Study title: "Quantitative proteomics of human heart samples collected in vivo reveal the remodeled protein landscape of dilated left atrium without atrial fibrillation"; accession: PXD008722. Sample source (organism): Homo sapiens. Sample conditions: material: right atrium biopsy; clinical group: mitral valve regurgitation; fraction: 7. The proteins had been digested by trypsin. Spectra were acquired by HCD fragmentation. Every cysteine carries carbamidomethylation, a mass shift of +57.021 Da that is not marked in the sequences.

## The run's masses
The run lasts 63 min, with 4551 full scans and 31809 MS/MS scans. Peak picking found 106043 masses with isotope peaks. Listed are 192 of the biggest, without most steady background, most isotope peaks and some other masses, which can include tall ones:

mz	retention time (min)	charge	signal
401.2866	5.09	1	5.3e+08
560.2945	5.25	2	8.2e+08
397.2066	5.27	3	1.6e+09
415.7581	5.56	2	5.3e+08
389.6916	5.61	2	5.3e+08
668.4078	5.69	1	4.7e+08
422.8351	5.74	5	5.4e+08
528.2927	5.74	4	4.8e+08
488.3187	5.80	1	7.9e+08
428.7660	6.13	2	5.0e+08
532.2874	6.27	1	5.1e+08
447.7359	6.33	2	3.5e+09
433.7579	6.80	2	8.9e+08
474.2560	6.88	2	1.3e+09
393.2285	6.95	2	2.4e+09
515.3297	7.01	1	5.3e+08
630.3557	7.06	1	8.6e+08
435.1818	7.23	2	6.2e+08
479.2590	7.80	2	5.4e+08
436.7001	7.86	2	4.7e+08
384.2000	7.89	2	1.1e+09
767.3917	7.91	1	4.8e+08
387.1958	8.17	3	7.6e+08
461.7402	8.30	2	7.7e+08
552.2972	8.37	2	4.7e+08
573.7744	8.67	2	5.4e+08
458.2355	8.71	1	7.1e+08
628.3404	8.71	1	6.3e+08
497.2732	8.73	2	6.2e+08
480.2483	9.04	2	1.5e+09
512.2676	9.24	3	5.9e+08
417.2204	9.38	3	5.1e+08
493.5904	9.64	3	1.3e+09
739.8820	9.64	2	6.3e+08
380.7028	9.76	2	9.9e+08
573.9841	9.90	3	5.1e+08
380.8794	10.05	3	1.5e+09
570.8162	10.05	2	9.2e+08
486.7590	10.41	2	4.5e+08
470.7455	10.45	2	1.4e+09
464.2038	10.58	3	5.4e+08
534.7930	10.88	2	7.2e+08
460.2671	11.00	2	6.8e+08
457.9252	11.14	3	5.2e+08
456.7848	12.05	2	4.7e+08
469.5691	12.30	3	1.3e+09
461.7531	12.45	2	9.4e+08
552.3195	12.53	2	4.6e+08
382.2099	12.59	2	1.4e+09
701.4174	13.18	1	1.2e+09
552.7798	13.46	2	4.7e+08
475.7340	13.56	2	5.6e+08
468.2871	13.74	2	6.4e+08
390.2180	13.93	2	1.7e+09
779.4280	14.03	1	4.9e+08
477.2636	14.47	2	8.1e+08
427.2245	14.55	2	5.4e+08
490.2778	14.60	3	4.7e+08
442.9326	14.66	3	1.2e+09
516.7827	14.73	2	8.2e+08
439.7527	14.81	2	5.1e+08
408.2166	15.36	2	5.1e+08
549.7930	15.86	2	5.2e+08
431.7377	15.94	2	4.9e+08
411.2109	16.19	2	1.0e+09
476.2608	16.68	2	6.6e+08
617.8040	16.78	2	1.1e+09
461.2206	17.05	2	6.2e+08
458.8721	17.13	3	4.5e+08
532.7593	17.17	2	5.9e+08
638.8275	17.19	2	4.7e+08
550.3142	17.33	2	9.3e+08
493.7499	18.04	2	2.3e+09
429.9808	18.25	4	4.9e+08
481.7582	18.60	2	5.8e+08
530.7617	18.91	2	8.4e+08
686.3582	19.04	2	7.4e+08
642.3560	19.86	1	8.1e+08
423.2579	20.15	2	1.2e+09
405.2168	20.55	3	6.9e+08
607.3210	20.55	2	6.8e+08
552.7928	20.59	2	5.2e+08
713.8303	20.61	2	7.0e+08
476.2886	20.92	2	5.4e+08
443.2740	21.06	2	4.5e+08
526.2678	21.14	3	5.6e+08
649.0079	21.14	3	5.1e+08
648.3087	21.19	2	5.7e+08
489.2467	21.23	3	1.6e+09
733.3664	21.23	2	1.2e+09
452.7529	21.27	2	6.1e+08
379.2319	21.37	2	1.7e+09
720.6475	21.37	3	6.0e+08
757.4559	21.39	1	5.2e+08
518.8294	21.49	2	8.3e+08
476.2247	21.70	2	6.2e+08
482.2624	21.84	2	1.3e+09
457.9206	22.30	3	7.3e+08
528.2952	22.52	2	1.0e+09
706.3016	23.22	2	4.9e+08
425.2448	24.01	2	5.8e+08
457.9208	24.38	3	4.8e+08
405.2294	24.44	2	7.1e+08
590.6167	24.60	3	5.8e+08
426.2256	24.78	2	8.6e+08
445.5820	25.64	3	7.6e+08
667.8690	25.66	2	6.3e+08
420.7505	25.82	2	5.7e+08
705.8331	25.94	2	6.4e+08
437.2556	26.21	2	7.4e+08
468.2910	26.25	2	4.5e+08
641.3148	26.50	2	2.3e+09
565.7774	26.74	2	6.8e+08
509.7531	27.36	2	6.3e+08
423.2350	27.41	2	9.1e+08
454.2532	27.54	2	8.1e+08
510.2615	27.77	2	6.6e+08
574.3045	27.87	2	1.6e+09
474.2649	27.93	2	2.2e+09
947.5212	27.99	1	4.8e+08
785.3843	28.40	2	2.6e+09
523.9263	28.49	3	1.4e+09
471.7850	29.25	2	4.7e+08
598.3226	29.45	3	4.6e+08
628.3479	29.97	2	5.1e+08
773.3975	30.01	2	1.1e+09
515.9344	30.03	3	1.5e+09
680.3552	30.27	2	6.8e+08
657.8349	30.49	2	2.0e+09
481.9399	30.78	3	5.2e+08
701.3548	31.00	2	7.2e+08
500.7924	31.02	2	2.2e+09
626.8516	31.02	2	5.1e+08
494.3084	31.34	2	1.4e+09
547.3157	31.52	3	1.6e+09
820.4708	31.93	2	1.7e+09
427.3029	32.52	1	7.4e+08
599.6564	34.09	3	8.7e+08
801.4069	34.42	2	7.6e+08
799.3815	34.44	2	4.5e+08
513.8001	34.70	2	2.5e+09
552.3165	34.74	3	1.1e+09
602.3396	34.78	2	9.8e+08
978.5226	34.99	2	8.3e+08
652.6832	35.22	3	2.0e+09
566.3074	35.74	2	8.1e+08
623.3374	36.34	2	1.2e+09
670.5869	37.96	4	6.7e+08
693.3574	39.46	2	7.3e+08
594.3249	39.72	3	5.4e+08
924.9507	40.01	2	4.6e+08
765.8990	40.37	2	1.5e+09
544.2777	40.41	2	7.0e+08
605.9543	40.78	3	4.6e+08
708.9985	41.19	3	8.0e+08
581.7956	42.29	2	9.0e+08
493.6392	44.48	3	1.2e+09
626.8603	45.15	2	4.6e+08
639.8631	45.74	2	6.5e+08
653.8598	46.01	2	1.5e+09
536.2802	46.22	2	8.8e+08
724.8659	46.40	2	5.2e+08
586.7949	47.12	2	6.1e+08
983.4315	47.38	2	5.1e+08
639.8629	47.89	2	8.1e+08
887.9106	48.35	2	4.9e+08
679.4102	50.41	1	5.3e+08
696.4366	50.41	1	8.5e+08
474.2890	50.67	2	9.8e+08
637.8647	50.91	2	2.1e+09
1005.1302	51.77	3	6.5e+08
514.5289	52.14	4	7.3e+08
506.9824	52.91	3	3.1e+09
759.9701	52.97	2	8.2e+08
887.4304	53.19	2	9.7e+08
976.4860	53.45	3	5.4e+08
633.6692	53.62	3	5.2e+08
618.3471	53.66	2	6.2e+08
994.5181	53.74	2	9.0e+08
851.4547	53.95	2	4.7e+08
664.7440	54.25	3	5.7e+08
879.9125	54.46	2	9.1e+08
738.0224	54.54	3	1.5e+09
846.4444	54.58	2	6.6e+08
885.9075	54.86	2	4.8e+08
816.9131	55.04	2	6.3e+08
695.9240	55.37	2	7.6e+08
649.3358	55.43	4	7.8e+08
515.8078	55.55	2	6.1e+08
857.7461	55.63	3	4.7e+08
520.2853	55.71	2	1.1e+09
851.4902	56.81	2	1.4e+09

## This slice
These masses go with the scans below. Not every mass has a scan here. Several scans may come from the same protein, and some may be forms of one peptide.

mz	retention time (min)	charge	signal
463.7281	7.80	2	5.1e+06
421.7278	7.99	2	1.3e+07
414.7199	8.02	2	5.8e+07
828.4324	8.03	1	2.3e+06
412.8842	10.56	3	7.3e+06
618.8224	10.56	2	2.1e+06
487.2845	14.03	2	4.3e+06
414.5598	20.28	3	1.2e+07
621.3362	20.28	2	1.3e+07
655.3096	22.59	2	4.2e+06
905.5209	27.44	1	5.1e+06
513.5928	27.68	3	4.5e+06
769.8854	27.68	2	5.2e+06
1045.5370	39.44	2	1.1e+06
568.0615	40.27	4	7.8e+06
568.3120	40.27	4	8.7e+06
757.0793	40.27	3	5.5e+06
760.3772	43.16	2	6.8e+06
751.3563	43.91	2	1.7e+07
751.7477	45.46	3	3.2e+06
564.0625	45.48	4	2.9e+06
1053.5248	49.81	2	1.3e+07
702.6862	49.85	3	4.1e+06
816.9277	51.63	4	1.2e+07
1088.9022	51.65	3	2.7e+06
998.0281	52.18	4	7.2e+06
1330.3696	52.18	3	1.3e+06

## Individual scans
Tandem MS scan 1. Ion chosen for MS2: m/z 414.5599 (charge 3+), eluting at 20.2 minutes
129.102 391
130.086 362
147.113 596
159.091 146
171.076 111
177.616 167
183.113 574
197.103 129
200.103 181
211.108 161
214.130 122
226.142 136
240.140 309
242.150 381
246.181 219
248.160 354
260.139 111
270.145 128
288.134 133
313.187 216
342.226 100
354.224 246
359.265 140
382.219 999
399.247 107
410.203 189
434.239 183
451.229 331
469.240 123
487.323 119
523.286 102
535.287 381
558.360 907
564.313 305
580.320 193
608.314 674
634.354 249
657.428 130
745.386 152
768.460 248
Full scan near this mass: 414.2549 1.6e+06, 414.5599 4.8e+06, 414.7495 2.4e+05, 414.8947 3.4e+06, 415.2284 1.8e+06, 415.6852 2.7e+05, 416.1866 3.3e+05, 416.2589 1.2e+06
Peptide call: GRPAPEVTWTK
Certainty: 99%
Next best: none found
Fragment ions: 129.102: y1-H2O, 130.086: y1-NH3, 147.113: y1, 159.091: W immonium, 197.103: b2-NH3, 214.130: b2, 240.140: b5++, 248.160: y2, 260.139: TW-CO internal, 288.134: TW internal, 354.224: a4, 382.219: b4, 434.239: y3, 535.287: y4, 580.320: a6, 608.314: b6, 634.354: y5, 745.386: y6-H2O

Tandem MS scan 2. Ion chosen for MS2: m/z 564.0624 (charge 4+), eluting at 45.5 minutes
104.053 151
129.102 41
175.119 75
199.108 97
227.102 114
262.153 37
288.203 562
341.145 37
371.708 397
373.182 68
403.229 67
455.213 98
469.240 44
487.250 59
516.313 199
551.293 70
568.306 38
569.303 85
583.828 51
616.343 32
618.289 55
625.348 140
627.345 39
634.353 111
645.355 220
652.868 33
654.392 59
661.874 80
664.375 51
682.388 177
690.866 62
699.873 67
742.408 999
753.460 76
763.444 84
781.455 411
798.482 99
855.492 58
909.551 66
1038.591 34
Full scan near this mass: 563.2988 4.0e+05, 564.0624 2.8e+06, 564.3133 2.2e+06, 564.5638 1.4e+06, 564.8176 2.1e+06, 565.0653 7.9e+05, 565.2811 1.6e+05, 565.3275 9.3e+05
Peptide call: ESRPVIVKEQTMLPELDLR
Certainty: 99%
Next best: none found
Fragment ions: 104.053: M immonium, 175.119: y1, 199.108: PE-CO internal, 227.102: PE internal, 288.203: y2, 371.708: y6++, 373.182: b3, 403.229: y3, 455.213: PELD internal, 487.250: KEQT internal, 516.313: y4, 551.293: b5-H2O, 569.303: b5, 583.828: b10++, 625.348: b11-H2O++, 627.345: y5-H2O, 634.353: b11++, 645.355: y5, 654.392: a6, 664.375: b6-H2O, 682.388: b6, 690.866: b12-H2O++, 699.873: b12++, 742.408: y6, 753.460: a7, 763.444: b7-H2O, 781.455: b7, 855.492: y7, 909.551: b8, 1038.591: b9

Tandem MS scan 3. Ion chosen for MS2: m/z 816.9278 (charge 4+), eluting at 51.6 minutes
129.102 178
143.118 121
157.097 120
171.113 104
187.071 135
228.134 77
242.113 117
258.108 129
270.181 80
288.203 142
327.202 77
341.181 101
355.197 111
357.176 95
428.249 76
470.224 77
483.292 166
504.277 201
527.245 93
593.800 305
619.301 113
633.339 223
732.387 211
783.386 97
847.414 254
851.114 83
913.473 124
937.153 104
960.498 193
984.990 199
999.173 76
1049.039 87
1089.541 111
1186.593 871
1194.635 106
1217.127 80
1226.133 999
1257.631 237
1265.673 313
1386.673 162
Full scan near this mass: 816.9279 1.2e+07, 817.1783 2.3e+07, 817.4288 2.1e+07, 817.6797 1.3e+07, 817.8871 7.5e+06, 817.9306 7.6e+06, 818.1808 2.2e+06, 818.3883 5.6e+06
Peptide call: VGLGEATSVPGTVKPEDKLEAPELDLDSELR
Certainty: 99%
Next best: none found
Fragment ions: 129.102: a2, 143.118: GL-CO internal, 157.097: b2, 171.113: GL internal, 187.071: GE internal, 228.134: GLG internal, 258.108: GEA internal, 270.181: b3, 288.203: y2, 327.202: b4, 341.181: SVPG internal, 355.197: KPE internal, 357.176: GLGE internal, 470.224: KPED internal, 483.292: PGTVK internal, 504.277: y4, 593.800: y10++, 619.301: y5, 732.387: y6, 847.414: y7, 913.473: y25+++, 937.153: y26+++, 960.498: y8, 984.990: y17++, 999.173: y28+++, 1049.039: y18++, 1089.541: y9, 1186.593: y10, 1217.127: y22-H2O++, 1226.133: y22++, 1257.631: y11, 1386.673: y12

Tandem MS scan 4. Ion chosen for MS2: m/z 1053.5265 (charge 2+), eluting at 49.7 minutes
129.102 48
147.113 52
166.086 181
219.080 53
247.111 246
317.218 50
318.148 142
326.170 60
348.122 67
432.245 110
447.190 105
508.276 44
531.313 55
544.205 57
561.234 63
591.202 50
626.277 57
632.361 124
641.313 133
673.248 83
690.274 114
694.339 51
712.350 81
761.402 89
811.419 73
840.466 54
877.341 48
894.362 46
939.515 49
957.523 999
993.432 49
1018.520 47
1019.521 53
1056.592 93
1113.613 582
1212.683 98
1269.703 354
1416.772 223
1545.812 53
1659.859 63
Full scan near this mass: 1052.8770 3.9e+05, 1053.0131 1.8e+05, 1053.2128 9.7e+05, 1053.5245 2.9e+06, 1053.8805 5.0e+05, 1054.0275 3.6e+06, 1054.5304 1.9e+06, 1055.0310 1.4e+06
Peptide call: VM[+15.9949]AENEFGVGVPVETVDAVK
Certainty: 99%
Next best: none found
Fragment ions: 129.102: y1-H2O, 147.113: y1, 219.080: M[+15.9949]A internal, 247.111: b2, 317.218: y3, 318.148: b3, 326.170: PVE internal, 348.122: M[+15.9949]AE internal, 432.245: y4, 447.190: b4, 531.313: y5, 544.205: b5-NH3, 561.234: b5, 626.277: b6-CH4SO, 632.361: y6, 641.313: PVETVD internal, 673.248: b6-NH3, 690.274: b6, 761.402: y7, 877.341: b8-NH3, 894.362: b8, 939.515: y9-H2O, 957.523: y9, 993.432: b9, 1056.592: y10, 1113.613: y11, 1212.683: y12, 1269.703: y13, 1416.772: y14, 1545.812: y15, 1659.859: y16

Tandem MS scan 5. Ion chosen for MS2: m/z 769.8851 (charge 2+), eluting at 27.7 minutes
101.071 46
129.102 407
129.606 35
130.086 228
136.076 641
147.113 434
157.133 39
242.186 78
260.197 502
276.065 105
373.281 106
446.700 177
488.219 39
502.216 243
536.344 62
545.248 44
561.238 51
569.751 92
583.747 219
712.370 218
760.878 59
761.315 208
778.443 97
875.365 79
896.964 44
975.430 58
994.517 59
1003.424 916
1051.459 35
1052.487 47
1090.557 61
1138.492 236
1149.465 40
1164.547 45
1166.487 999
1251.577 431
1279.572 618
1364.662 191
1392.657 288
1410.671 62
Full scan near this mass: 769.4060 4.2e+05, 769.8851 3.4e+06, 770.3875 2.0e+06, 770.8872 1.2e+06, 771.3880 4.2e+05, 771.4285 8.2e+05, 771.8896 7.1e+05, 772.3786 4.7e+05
Peptide call: DCIRTDGGQYILK
Certainty: 99%
Next best: none found
Fragment ions: 101.071: Q immonium, 129.102: y1-H2O, 130.086: y1-NH3, 136.076: Y immonium, 147.113: y1, 242.186: y2-H2O, 260.197: y2, 276.065: b2, 373.281: y3, 502.216: b9++, 536.344: y4, 545.248: b4, 583.747: b10++, 712.370: y12++, 760.878: precursor-H2O++, 778.443: y7, 875.365: b8, 975.430: a9, 994.517: y9, 1003.424: b9, 1138.492: a10, 1149.465: b10-NH3, 1166.487: b10, 1251.577: a11, 1279.572: b11, 1364.662: a12, 1392.657: b12

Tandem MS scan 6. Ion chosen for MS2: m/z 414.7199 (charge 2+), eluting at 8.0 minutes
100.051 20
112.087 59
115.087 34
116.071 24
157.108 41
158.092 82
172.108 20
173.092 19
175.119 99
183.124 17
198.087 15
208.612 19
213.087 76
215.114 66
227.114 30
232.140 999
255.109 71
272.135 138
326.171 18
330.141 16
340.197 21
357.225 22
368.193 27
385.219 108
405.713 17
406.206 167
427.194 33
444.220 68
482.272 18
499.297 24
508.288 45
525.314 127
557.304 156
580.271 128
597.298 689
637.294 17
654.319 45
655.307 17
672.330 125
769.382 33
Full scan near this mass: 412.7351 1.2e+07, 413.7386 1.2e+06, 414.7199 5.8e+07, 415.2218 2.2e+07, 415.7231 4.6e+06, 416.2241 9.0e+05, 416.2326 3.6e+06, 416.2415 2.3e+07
Peptide call: RDLPDGR
Certainty: 99%
Next best: none found
Fragment ions: 112.087: R-NH3 immonium, 157.108: y1-H2O, 158.092: y1-NH3, 175.119: y1, 213.087: PD internal, 215.114: y2-NH3, 232.140: y2, 255.109: b2-NH3, 272.135: b2, 326.171: DLP internal, 330.141: y3-NH3, 357.225: a3, 368.193: b3-NH3, 385.219: b3, 405.713: precursor-H2O++, 406.206: precursor-NH3++, 427.194: y4-NH3, 444.220: y4, 482.272: b4, 557.304: y5, 580.271: b5-NH3, 597.298: b5, 637.294: b6-NH3, 654.319: b6, 655.307: y6-NH3, 672.330: y6

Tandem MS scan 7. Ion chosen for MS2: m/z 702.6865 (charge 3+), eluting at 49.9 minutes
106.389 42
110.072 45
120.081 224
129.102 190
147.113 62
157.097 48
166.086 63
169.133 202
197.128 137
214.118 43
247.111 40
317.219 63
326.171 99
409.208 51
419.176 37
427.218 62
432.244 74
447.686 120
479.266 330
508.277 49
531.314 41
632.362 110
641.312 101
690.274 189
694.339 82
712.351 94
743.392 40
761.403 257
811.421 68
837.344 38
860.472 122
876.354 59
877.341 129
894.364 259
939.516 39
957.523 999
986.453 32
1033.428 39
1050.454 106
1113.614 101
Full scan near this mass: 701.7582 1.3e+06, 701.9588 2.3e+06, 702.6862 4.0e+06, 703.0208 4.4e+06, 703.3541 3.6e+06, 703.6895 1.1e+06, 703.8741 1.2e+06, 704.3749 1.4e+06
The same neutral mass as scan 4, in a different charge state and at about the same time. Recurring here: scan 4's y1, y3, y4, y5, y6, y7, y9 and y11.
Peptide call: VM[+15.9949]AENEFGVGVPVETVDAVK
Certainty: 99%
Next best: none found
Fragment ions: 120.081: F immonium, 129.102: y1-H2O, 147.113: y1, 157.097: GV internal, 169.133: VP-CO internal, 197.128: VP internal, 214.118: GVG internal, 247.111: b2, 317.219: y3, 326.171: PVE internal, 427.218: PVET internal, 432.244: y4, 479.266: y9++, 531.314: y5, 632.362: y6, 641.312: PVETVD internal, 690.274: b6, 743.392: y7-H2O, 761.403: y7, 837.344: b7, 860.472: y8, 876.354: b8-H2O, 877.341: b8-NH3, 894.364: b8, 939.516: y9-H2O, 957.523: y9, 986.453: b10-CH4SO, 1033.428: b10-NH3, 1050.454: b10, 1113.614: y11

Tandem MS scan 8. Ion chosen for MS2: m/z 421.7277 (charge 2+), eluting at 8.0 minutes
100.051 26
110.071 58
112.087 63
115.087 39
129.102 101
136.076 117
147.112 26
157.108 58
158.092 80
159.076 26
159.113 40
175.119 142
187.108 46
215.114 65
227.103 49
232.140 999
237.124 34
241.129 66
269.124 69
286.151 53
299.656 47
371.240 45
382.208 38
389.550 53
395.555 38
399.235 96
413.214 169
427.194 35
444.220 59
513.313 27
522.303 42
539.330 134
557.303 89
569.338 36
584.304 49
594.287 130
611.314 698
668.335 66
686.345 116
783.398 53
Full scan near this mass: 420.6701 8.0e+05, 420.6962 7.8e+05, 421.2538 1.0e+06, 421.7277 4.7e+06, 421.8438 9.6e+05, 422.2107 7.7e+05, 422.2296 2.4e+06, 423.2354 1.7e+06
Peptide call: RELPDGR
Certainty: 99%
Next best: none found
Fragment ions: 112.087: R-NH3 immonium, 157.108: y1-H2O, 158.092: y1-NH3, 175.119: y1, 215.114: y2-NH3, 232.140: y2, 269.124: b2-NH3, 286.151: b2, 371.240: a3, 382.208: b3-NH3, 399.235: b3, 413.214: precursor-NH3++, 427.194: y4-NH3, 444.220: y4, 557.303: y5, 594.287: b5-NH3, 611.314: b5, 668.335: b6, 686.345: y6

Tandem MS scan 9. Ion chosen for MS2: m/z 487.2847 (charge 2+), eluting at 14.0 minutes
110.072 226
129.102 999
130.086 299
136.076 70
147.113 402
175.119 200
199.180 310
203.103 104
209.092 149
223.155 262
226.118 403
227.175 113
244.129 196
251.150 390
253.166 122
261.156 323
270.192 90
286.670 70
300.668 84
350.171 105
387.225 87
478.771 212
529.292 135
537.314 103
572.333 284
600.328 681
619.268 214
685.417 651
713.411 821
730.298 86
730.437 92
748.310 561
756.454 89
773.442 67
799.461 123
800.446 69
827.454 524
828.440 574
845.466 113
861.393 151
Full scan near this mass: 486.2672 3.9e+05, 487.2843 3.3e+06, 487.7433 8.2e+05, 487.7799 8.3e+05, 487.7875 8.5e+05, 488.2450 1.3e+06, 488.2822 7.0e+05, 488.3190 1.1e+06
Peptide call: IRVCALNK
Certainty: 99%
Next best: none found
Fragment ions: 129.102: y1-H2O, 130.086: y1-NH3, 147.113: y1, 244.129: y2-NH3, 253.166: b2-NH3, 261.156: y2, 270.192: b2, 300.668: b5++, 478.771: precursor-NH3++, 529.292: b4, 572.333: a5, 600.328: b5, 685.417: a6, 713.411: b6, 799.461: a7, 827.454: b7

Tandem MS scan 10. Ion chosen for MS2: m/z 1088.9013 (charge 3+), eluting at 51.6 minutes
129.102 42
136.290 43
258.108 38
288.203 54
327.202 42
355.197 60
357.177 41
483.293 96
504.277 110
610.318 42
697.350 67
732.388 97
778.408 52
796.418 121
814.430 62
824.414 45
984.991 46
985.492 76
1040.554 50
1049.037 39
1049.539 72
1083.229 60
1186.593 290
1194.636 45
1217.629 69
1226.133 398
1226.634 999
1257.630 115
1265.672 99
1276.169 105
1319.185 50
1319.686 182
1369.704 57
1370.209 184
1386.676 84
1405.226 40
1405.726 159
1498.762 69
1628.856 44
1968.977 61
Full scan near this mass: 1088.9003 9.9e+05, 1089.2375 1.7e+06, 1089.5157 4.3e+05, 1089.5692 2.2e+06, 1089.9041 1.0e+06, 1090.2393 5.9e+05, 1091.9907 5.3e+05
Same neutral mass as scan 3, at another charge and at about the same time. Recurring here: that scan's y4, y6, y10, y11, y12, y17++, y18++ and y22++.
Peptide call: VGLGEATSVPGTVKPEDKLEAPELDLDSELR
Certainty: 90%
Next best: none found
Fragment ions: 129.102: a2, 258.108: GEA internal, 288.203: y2, 327.202: b4, 355.197: KPE internal, 357.177: GLGE internal, 483.293: PGTVK internal, 504.277: y4, 610.318: b7-H2O, 697.350: b8-H2O, 732.388: y6, 796.418: b9-H2O, 814.430: b9, 984.991: y17++, 985.492: y17++ isotope, 1049.037: y18++, 1049.539: y18++ isotope, 1083.229: precursor-NH3+++, 1186.593: y10, 1217.629: y22-NH3++, 1226.133: y22++, 1226.634: y22++ isotope, 1257.630: y11, 1319.185: y24++, 1369.704: y25++, 1386.676: y12, 1405.226: y26++, 1968.977: y17

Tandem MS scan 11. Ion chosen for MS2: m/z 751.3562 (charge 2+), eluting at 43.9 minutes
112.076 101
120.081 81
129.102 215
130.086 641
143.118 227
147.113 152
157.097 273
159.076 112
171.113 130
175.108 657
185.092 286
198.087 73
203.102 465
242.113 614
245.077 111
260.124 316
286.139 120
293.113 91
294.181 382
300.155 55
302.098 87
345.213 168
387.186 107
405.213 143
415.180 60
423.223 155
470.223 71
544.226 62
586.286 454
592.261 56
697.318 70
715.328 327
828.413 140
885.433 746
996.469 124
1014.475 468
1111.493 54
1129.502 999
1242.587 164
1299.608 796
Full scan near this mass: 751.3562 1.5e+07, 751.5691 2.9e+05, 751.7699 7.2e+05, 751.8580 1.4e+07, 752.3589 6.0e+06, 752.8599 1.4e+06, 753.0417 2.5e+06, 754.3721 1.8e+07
Peptide call: TTGLDEGLEYEFK
Certainty: 99%
Next best: none found
Fragment ions: 120.081: F immonium, 129.102: y1-H2O, 130.086: y1-NH3, 143.118: GL-CO internal, 147.113: y1, 159.076: TG internal, 171.113: GL internal, 175.108: a2, 185.092: b2-H2O, 203.102: b2, 242.113: b3-H2O, 245.077: DE internal, 260.124: b3, 286.139: GLD internal, 293.113: EY internal, 294.181: y2, 300.155: EGL internal, 302.098: DEG internal, 387.186: TGLD internal, 405.213: y3-H2O, 415.180: GLDE internal, 423.223: y3, 470.223: b5-H2O, 586.286: y4, 697.318: y5-H2O, 715.328: y5, 828.413: y6, 885.433: y7, 996.469: y8-H2O, 1014.475: y8, 1111.493: y9-H2O, 1129.502: y9, 1242.587: y10, 1299.608: y11

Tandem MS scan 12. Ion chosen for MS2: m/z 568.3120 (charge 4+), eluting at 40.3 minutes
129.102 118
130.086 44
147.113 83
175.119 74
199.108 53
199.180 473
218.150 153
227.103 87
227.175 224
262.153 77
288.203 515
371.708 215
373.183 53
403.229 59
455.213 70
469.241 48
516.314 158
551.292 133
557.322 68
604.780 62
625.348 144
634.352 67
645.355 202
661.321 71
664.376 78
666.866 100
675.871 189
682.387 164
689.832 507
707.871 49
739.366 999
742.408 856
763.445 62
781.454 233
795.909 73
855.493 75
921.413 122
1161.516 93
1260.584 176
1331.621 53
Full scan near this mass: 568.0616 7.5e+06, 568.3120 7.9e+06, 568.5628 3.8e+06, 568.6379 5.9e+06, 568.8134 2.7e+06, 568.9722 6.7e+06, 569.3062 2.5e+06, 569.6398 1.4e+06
Peptide call: ESRPVIVKEQTM[+15.9949]LPELDLR isolated at M+1
Certainty: 99%
Next best: none found
Fragment ions: 175.119: y1, 199.108: PE-CO internal, 227.103: PE internal, 288.203: y2, 371.708: y6++, 373.183: b3, 403.229: y3, 455.213: PELD internal, 516.314: y4, 551.292: b5-H2O, 625.348: b11-H2O++, 634.352: b11++, 645.355: y5, 664.376: b6-H2O, 682.387: b6, 707.871: b12++, 742.408: y6, 763.445: b7-H2O, 781.454: b7, 855.493: y7

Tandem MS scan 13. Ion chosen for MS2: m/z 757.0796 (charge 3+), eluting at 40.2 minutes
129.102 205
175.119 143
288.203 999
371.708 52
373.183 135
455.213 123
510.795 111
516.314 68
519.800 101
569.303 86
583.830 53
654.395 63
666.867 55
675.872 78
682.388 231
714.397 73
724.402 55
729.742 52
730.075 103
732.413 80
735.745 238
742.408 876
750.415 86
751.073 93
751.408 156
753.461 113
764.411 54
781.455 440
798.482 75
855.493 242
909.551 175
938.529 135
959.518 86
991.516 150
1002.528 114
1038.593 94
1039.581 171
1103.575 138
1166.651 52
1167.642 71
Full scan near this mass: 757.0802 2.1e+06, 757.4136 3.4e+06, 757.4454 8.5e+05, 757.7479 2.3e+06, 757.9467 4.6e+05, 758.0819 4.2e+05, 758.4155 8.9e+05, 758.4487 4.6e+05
Relative to scan 2, the neutral mass is about 16.00 Da heavier. Shared peaks include that scan's b9, b10++, y1, y2, y4, y6, y6++ and y7.
Peptide call: ESRPVIVKEQTM[+15.9949]LPELDLR
Certainty: 99%
Next best: none found
Fragment ions: 175.119: y1, 288.203: y2, 371.708: y6++, 373.183: b3, 455.213: PELD internal, 510.795: b9-H2O++, 516.314: y4, 519.800: b9++, 569.303: b5, 583.830: b10++, 654.395: a6, 682.388: b6, 724.402: y6-H2O, 735.745: precursor-CH4SO+++, 742.408: y6, 751.073: precursor-H2O+++, 751.408: precursor-NH3+++, 753.461: a7, 764.411: b13++, 781.455: b7, 855.493: y7, 909.551: b8, 938.529: y8-CH4SO, 991.516: b17++, 1002.528: y8, 1038.593: b9, 1039.581: y9-CH4SO, 1103.575: y9, 1166.651: b10, 1167.642: y10-CH4SO

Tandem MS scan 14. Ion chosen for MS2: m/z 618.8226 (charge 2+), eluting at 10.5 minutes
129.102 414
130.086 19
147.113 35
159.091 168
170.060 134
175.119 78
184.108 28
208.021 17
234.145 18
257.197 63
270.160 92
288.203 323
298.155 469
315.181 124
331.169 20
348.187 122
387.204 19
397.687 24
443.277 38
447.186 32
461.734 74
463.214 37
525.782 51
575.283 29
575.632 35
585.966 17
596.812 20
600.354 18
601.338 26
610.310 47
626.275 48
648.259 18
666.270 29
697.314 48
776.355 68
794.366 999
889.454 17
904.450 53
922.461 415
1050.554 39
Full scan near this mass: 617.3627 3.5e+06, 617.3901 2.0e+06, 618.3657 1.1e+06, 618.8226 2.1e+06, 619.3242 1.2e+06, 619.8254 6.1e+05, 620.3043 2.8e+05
Peptide call: WKKPAYDGGSK
Certainty: 99%
Next best: none found
Fragment ions: 129.102: y1-H2O, 130.086: y1-NH3, 147.113: y1, 159.091: W immonium, 234.145: y2, 257.197: KK internal, 298.155: b2-NH3, 315.181: b2, 348.187: y4, 397.687: y8++, 443.277: b3, 447.186: PAYD internal, 461.734: y9++, 463.214: y5, 525.782: y10++, 610.310: precursor-NH3++, 626.275: y6, 697.314: y7, 776.355: y8-H2O, 794.366: y8, 889.454: b7, 904.450: y9-H2O, 922.461: y9, 1050.554: y10

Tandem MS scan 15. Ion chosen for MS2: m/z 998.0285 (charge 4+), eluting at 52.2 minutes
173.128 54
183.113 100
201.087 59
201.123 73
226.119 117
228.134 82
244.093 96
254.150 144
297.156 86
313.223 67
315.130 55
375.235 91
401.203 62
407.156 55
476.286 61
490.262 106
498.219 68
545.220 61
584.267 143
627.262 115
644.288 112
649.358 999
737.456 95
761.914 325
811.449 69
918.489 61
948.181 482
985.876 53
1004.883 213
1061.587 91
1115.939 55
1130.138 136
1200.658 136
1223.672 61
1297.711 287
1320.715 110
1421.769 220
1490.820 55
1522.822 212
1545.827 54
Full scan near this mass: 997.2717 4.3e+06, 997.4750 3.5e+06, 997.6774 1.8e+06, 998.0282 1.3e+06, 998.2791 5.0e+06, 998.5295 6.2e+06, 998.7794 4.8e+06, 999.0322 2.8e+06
Peptide call: VTAENEYGIGLPAQTADPIKVAEVPQPPGKITVDDVTR
Certainty: 90%
Next best: none found
Fragment ions: 173.128: a2, 183.113: b2-H2O, 201.087: AE internal, 201.123: b2, 226.119: PQ internal, 228.134: GIG internal, 244.093: EN internal, 254.150: b3-H2O, 297.156: PAQ internal, 315.130: AEN internal, 375.235: y3, 401.203: b4, 407.156: NEY internal, 490.262: y4, 498.219: b5-NH3, 584.267: PAQTAD internal, 627.262: b6-NH3, 644.288: b6, 649.358: y12++, 761.914: y14++, 811.449: y15++, 918.489: y8, 948.181: y27+++, 985.876: y28+++, 1004.883: y29+++, 1061.587: y31+++, 1115.939: y32+++, 1130.138: y21++, 1200.658: y11, 1297.711: y12, 1421.769: y27++, 1522.822: y14

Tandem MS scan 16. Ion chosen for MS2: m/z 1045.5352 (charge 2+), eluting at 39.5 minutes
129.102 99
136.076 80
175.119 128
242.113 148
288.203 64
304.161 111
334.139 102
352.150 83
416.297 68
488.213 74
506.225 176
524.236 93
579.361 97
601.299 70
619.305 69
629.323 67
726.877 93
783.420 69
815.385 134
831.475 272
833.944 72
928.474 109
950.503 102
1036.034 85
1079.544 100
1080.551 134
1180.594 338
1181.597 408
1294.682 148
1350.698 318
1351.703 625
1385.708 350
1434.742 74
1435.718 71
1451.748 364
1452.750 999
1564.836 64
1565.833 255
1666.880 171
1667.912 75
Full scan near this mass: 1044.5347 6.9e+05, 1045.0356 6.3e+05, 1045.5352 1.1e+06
Peptide call: ATSYTITGLTENQEYKIR isolated at M+2
Certainty: 99%
Next best: none found
Fragment ions: 136.076: Y immonium, 175.119: y1, 242.113: b3-H2O, 288.203: y2, 334.139: TSY-H2O internal, 352.150: TSY internal, 416.297: y3, 506.225: b5-H2O, 524.236: b5, 579.361: y4, 619.305: b6-H2O, 950.503: y7, 1079.544: y8, 1080.551: y8 isotope, 1180.594: y9, 1181.597: y9 isotope, 1350.698: y11, 1351.703: y11 isotope, 1451.748: y12, 1452.750: y12 isotope, 1564.836: y13, 1565.833: y13 isotope

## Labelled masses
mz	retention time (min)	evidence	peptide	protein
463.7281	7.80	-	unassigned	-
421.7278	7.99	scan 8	RELPDGR	TTN
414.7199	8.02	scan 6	RDLPDGR	TTN
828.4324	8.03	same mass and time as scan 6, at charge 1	RDLPDGR	TTN
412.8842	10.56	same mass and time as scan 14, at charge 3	WKKPAYDGGSK	TTN
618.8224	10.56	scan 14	WKKPAYDGGSK	TTN
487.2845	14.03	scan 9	IRVCALNK	TTN
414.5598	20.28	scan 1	GRPAPEVTWTK	TTN
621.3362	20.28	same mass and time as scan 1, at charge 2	GRPAPEVTWTK	TTN
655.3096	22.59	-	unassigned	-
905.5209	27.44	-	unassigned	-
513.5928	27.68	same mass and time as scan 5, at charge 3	DCIRTDGGQYILK	TTN
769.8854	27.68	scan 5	DCIRTDGGQYILK	TTN
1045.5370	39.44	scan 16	ATSYTITGLTENQEYKIR isolated at M+2	TTN
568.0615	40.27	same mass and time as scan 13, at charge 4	ESRPVIVKEQTM[+15.9949]LPELDLR	TTN
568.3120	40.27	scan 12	ESRPVIVKEQTM[+15.9949]LPELDLR isolated at M+1	TTN
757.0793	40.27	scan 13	ESRPVIVKEQTM[+15.9949]LPELDLR	TTN
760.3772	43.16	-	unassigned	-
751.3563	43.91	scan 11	TTGLDEGLEYEFK	TTN
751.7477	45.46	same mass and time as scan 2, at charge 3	ESRPVIVKEQTMLPELDLR	TTN
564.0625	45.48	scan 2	ESRPVIVKEQTMLPELDLR	TTN
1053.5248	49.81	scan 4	VM[+15.9949]AENEFGVGVPVETVDAVK	TTN
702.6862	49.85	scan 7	VM[+15.9949]AENEFGVGVPVETVDAVK	TTN
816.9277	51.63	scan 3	VGLGEATSVPGTVKPEDKLEAPELDLDSELR	TTN
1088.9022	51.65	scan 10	VGLGEATSVPGTVKPEDKLEAPELDLDSELR	TTN
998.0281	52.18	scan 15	VTAENEYGIGLPAQTADPIKVAEVPQPPGKITVDDVTR	TTN
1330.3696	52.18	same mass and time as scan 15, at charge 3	VTAENEYGIGLPAQTADPIKVAEVPQPPGKITVDDVTR	TTN

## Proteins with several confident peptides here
- Scans 1, 2, 3, 4, 5, 6, 7, 8, 9, 10, 11, 12, 13, 14, 15 and 16: 12 peptides of Titin (TTN, Q8WZ42). These scans cover residues 21729-21739, 21977-21995, 22740-22757, 24034-24071, 24487-24493, 24920-24958, 25116-25135, 25493-25505, 25550-25560, 25697-25709 and 26651-26657 of its 34350 residues.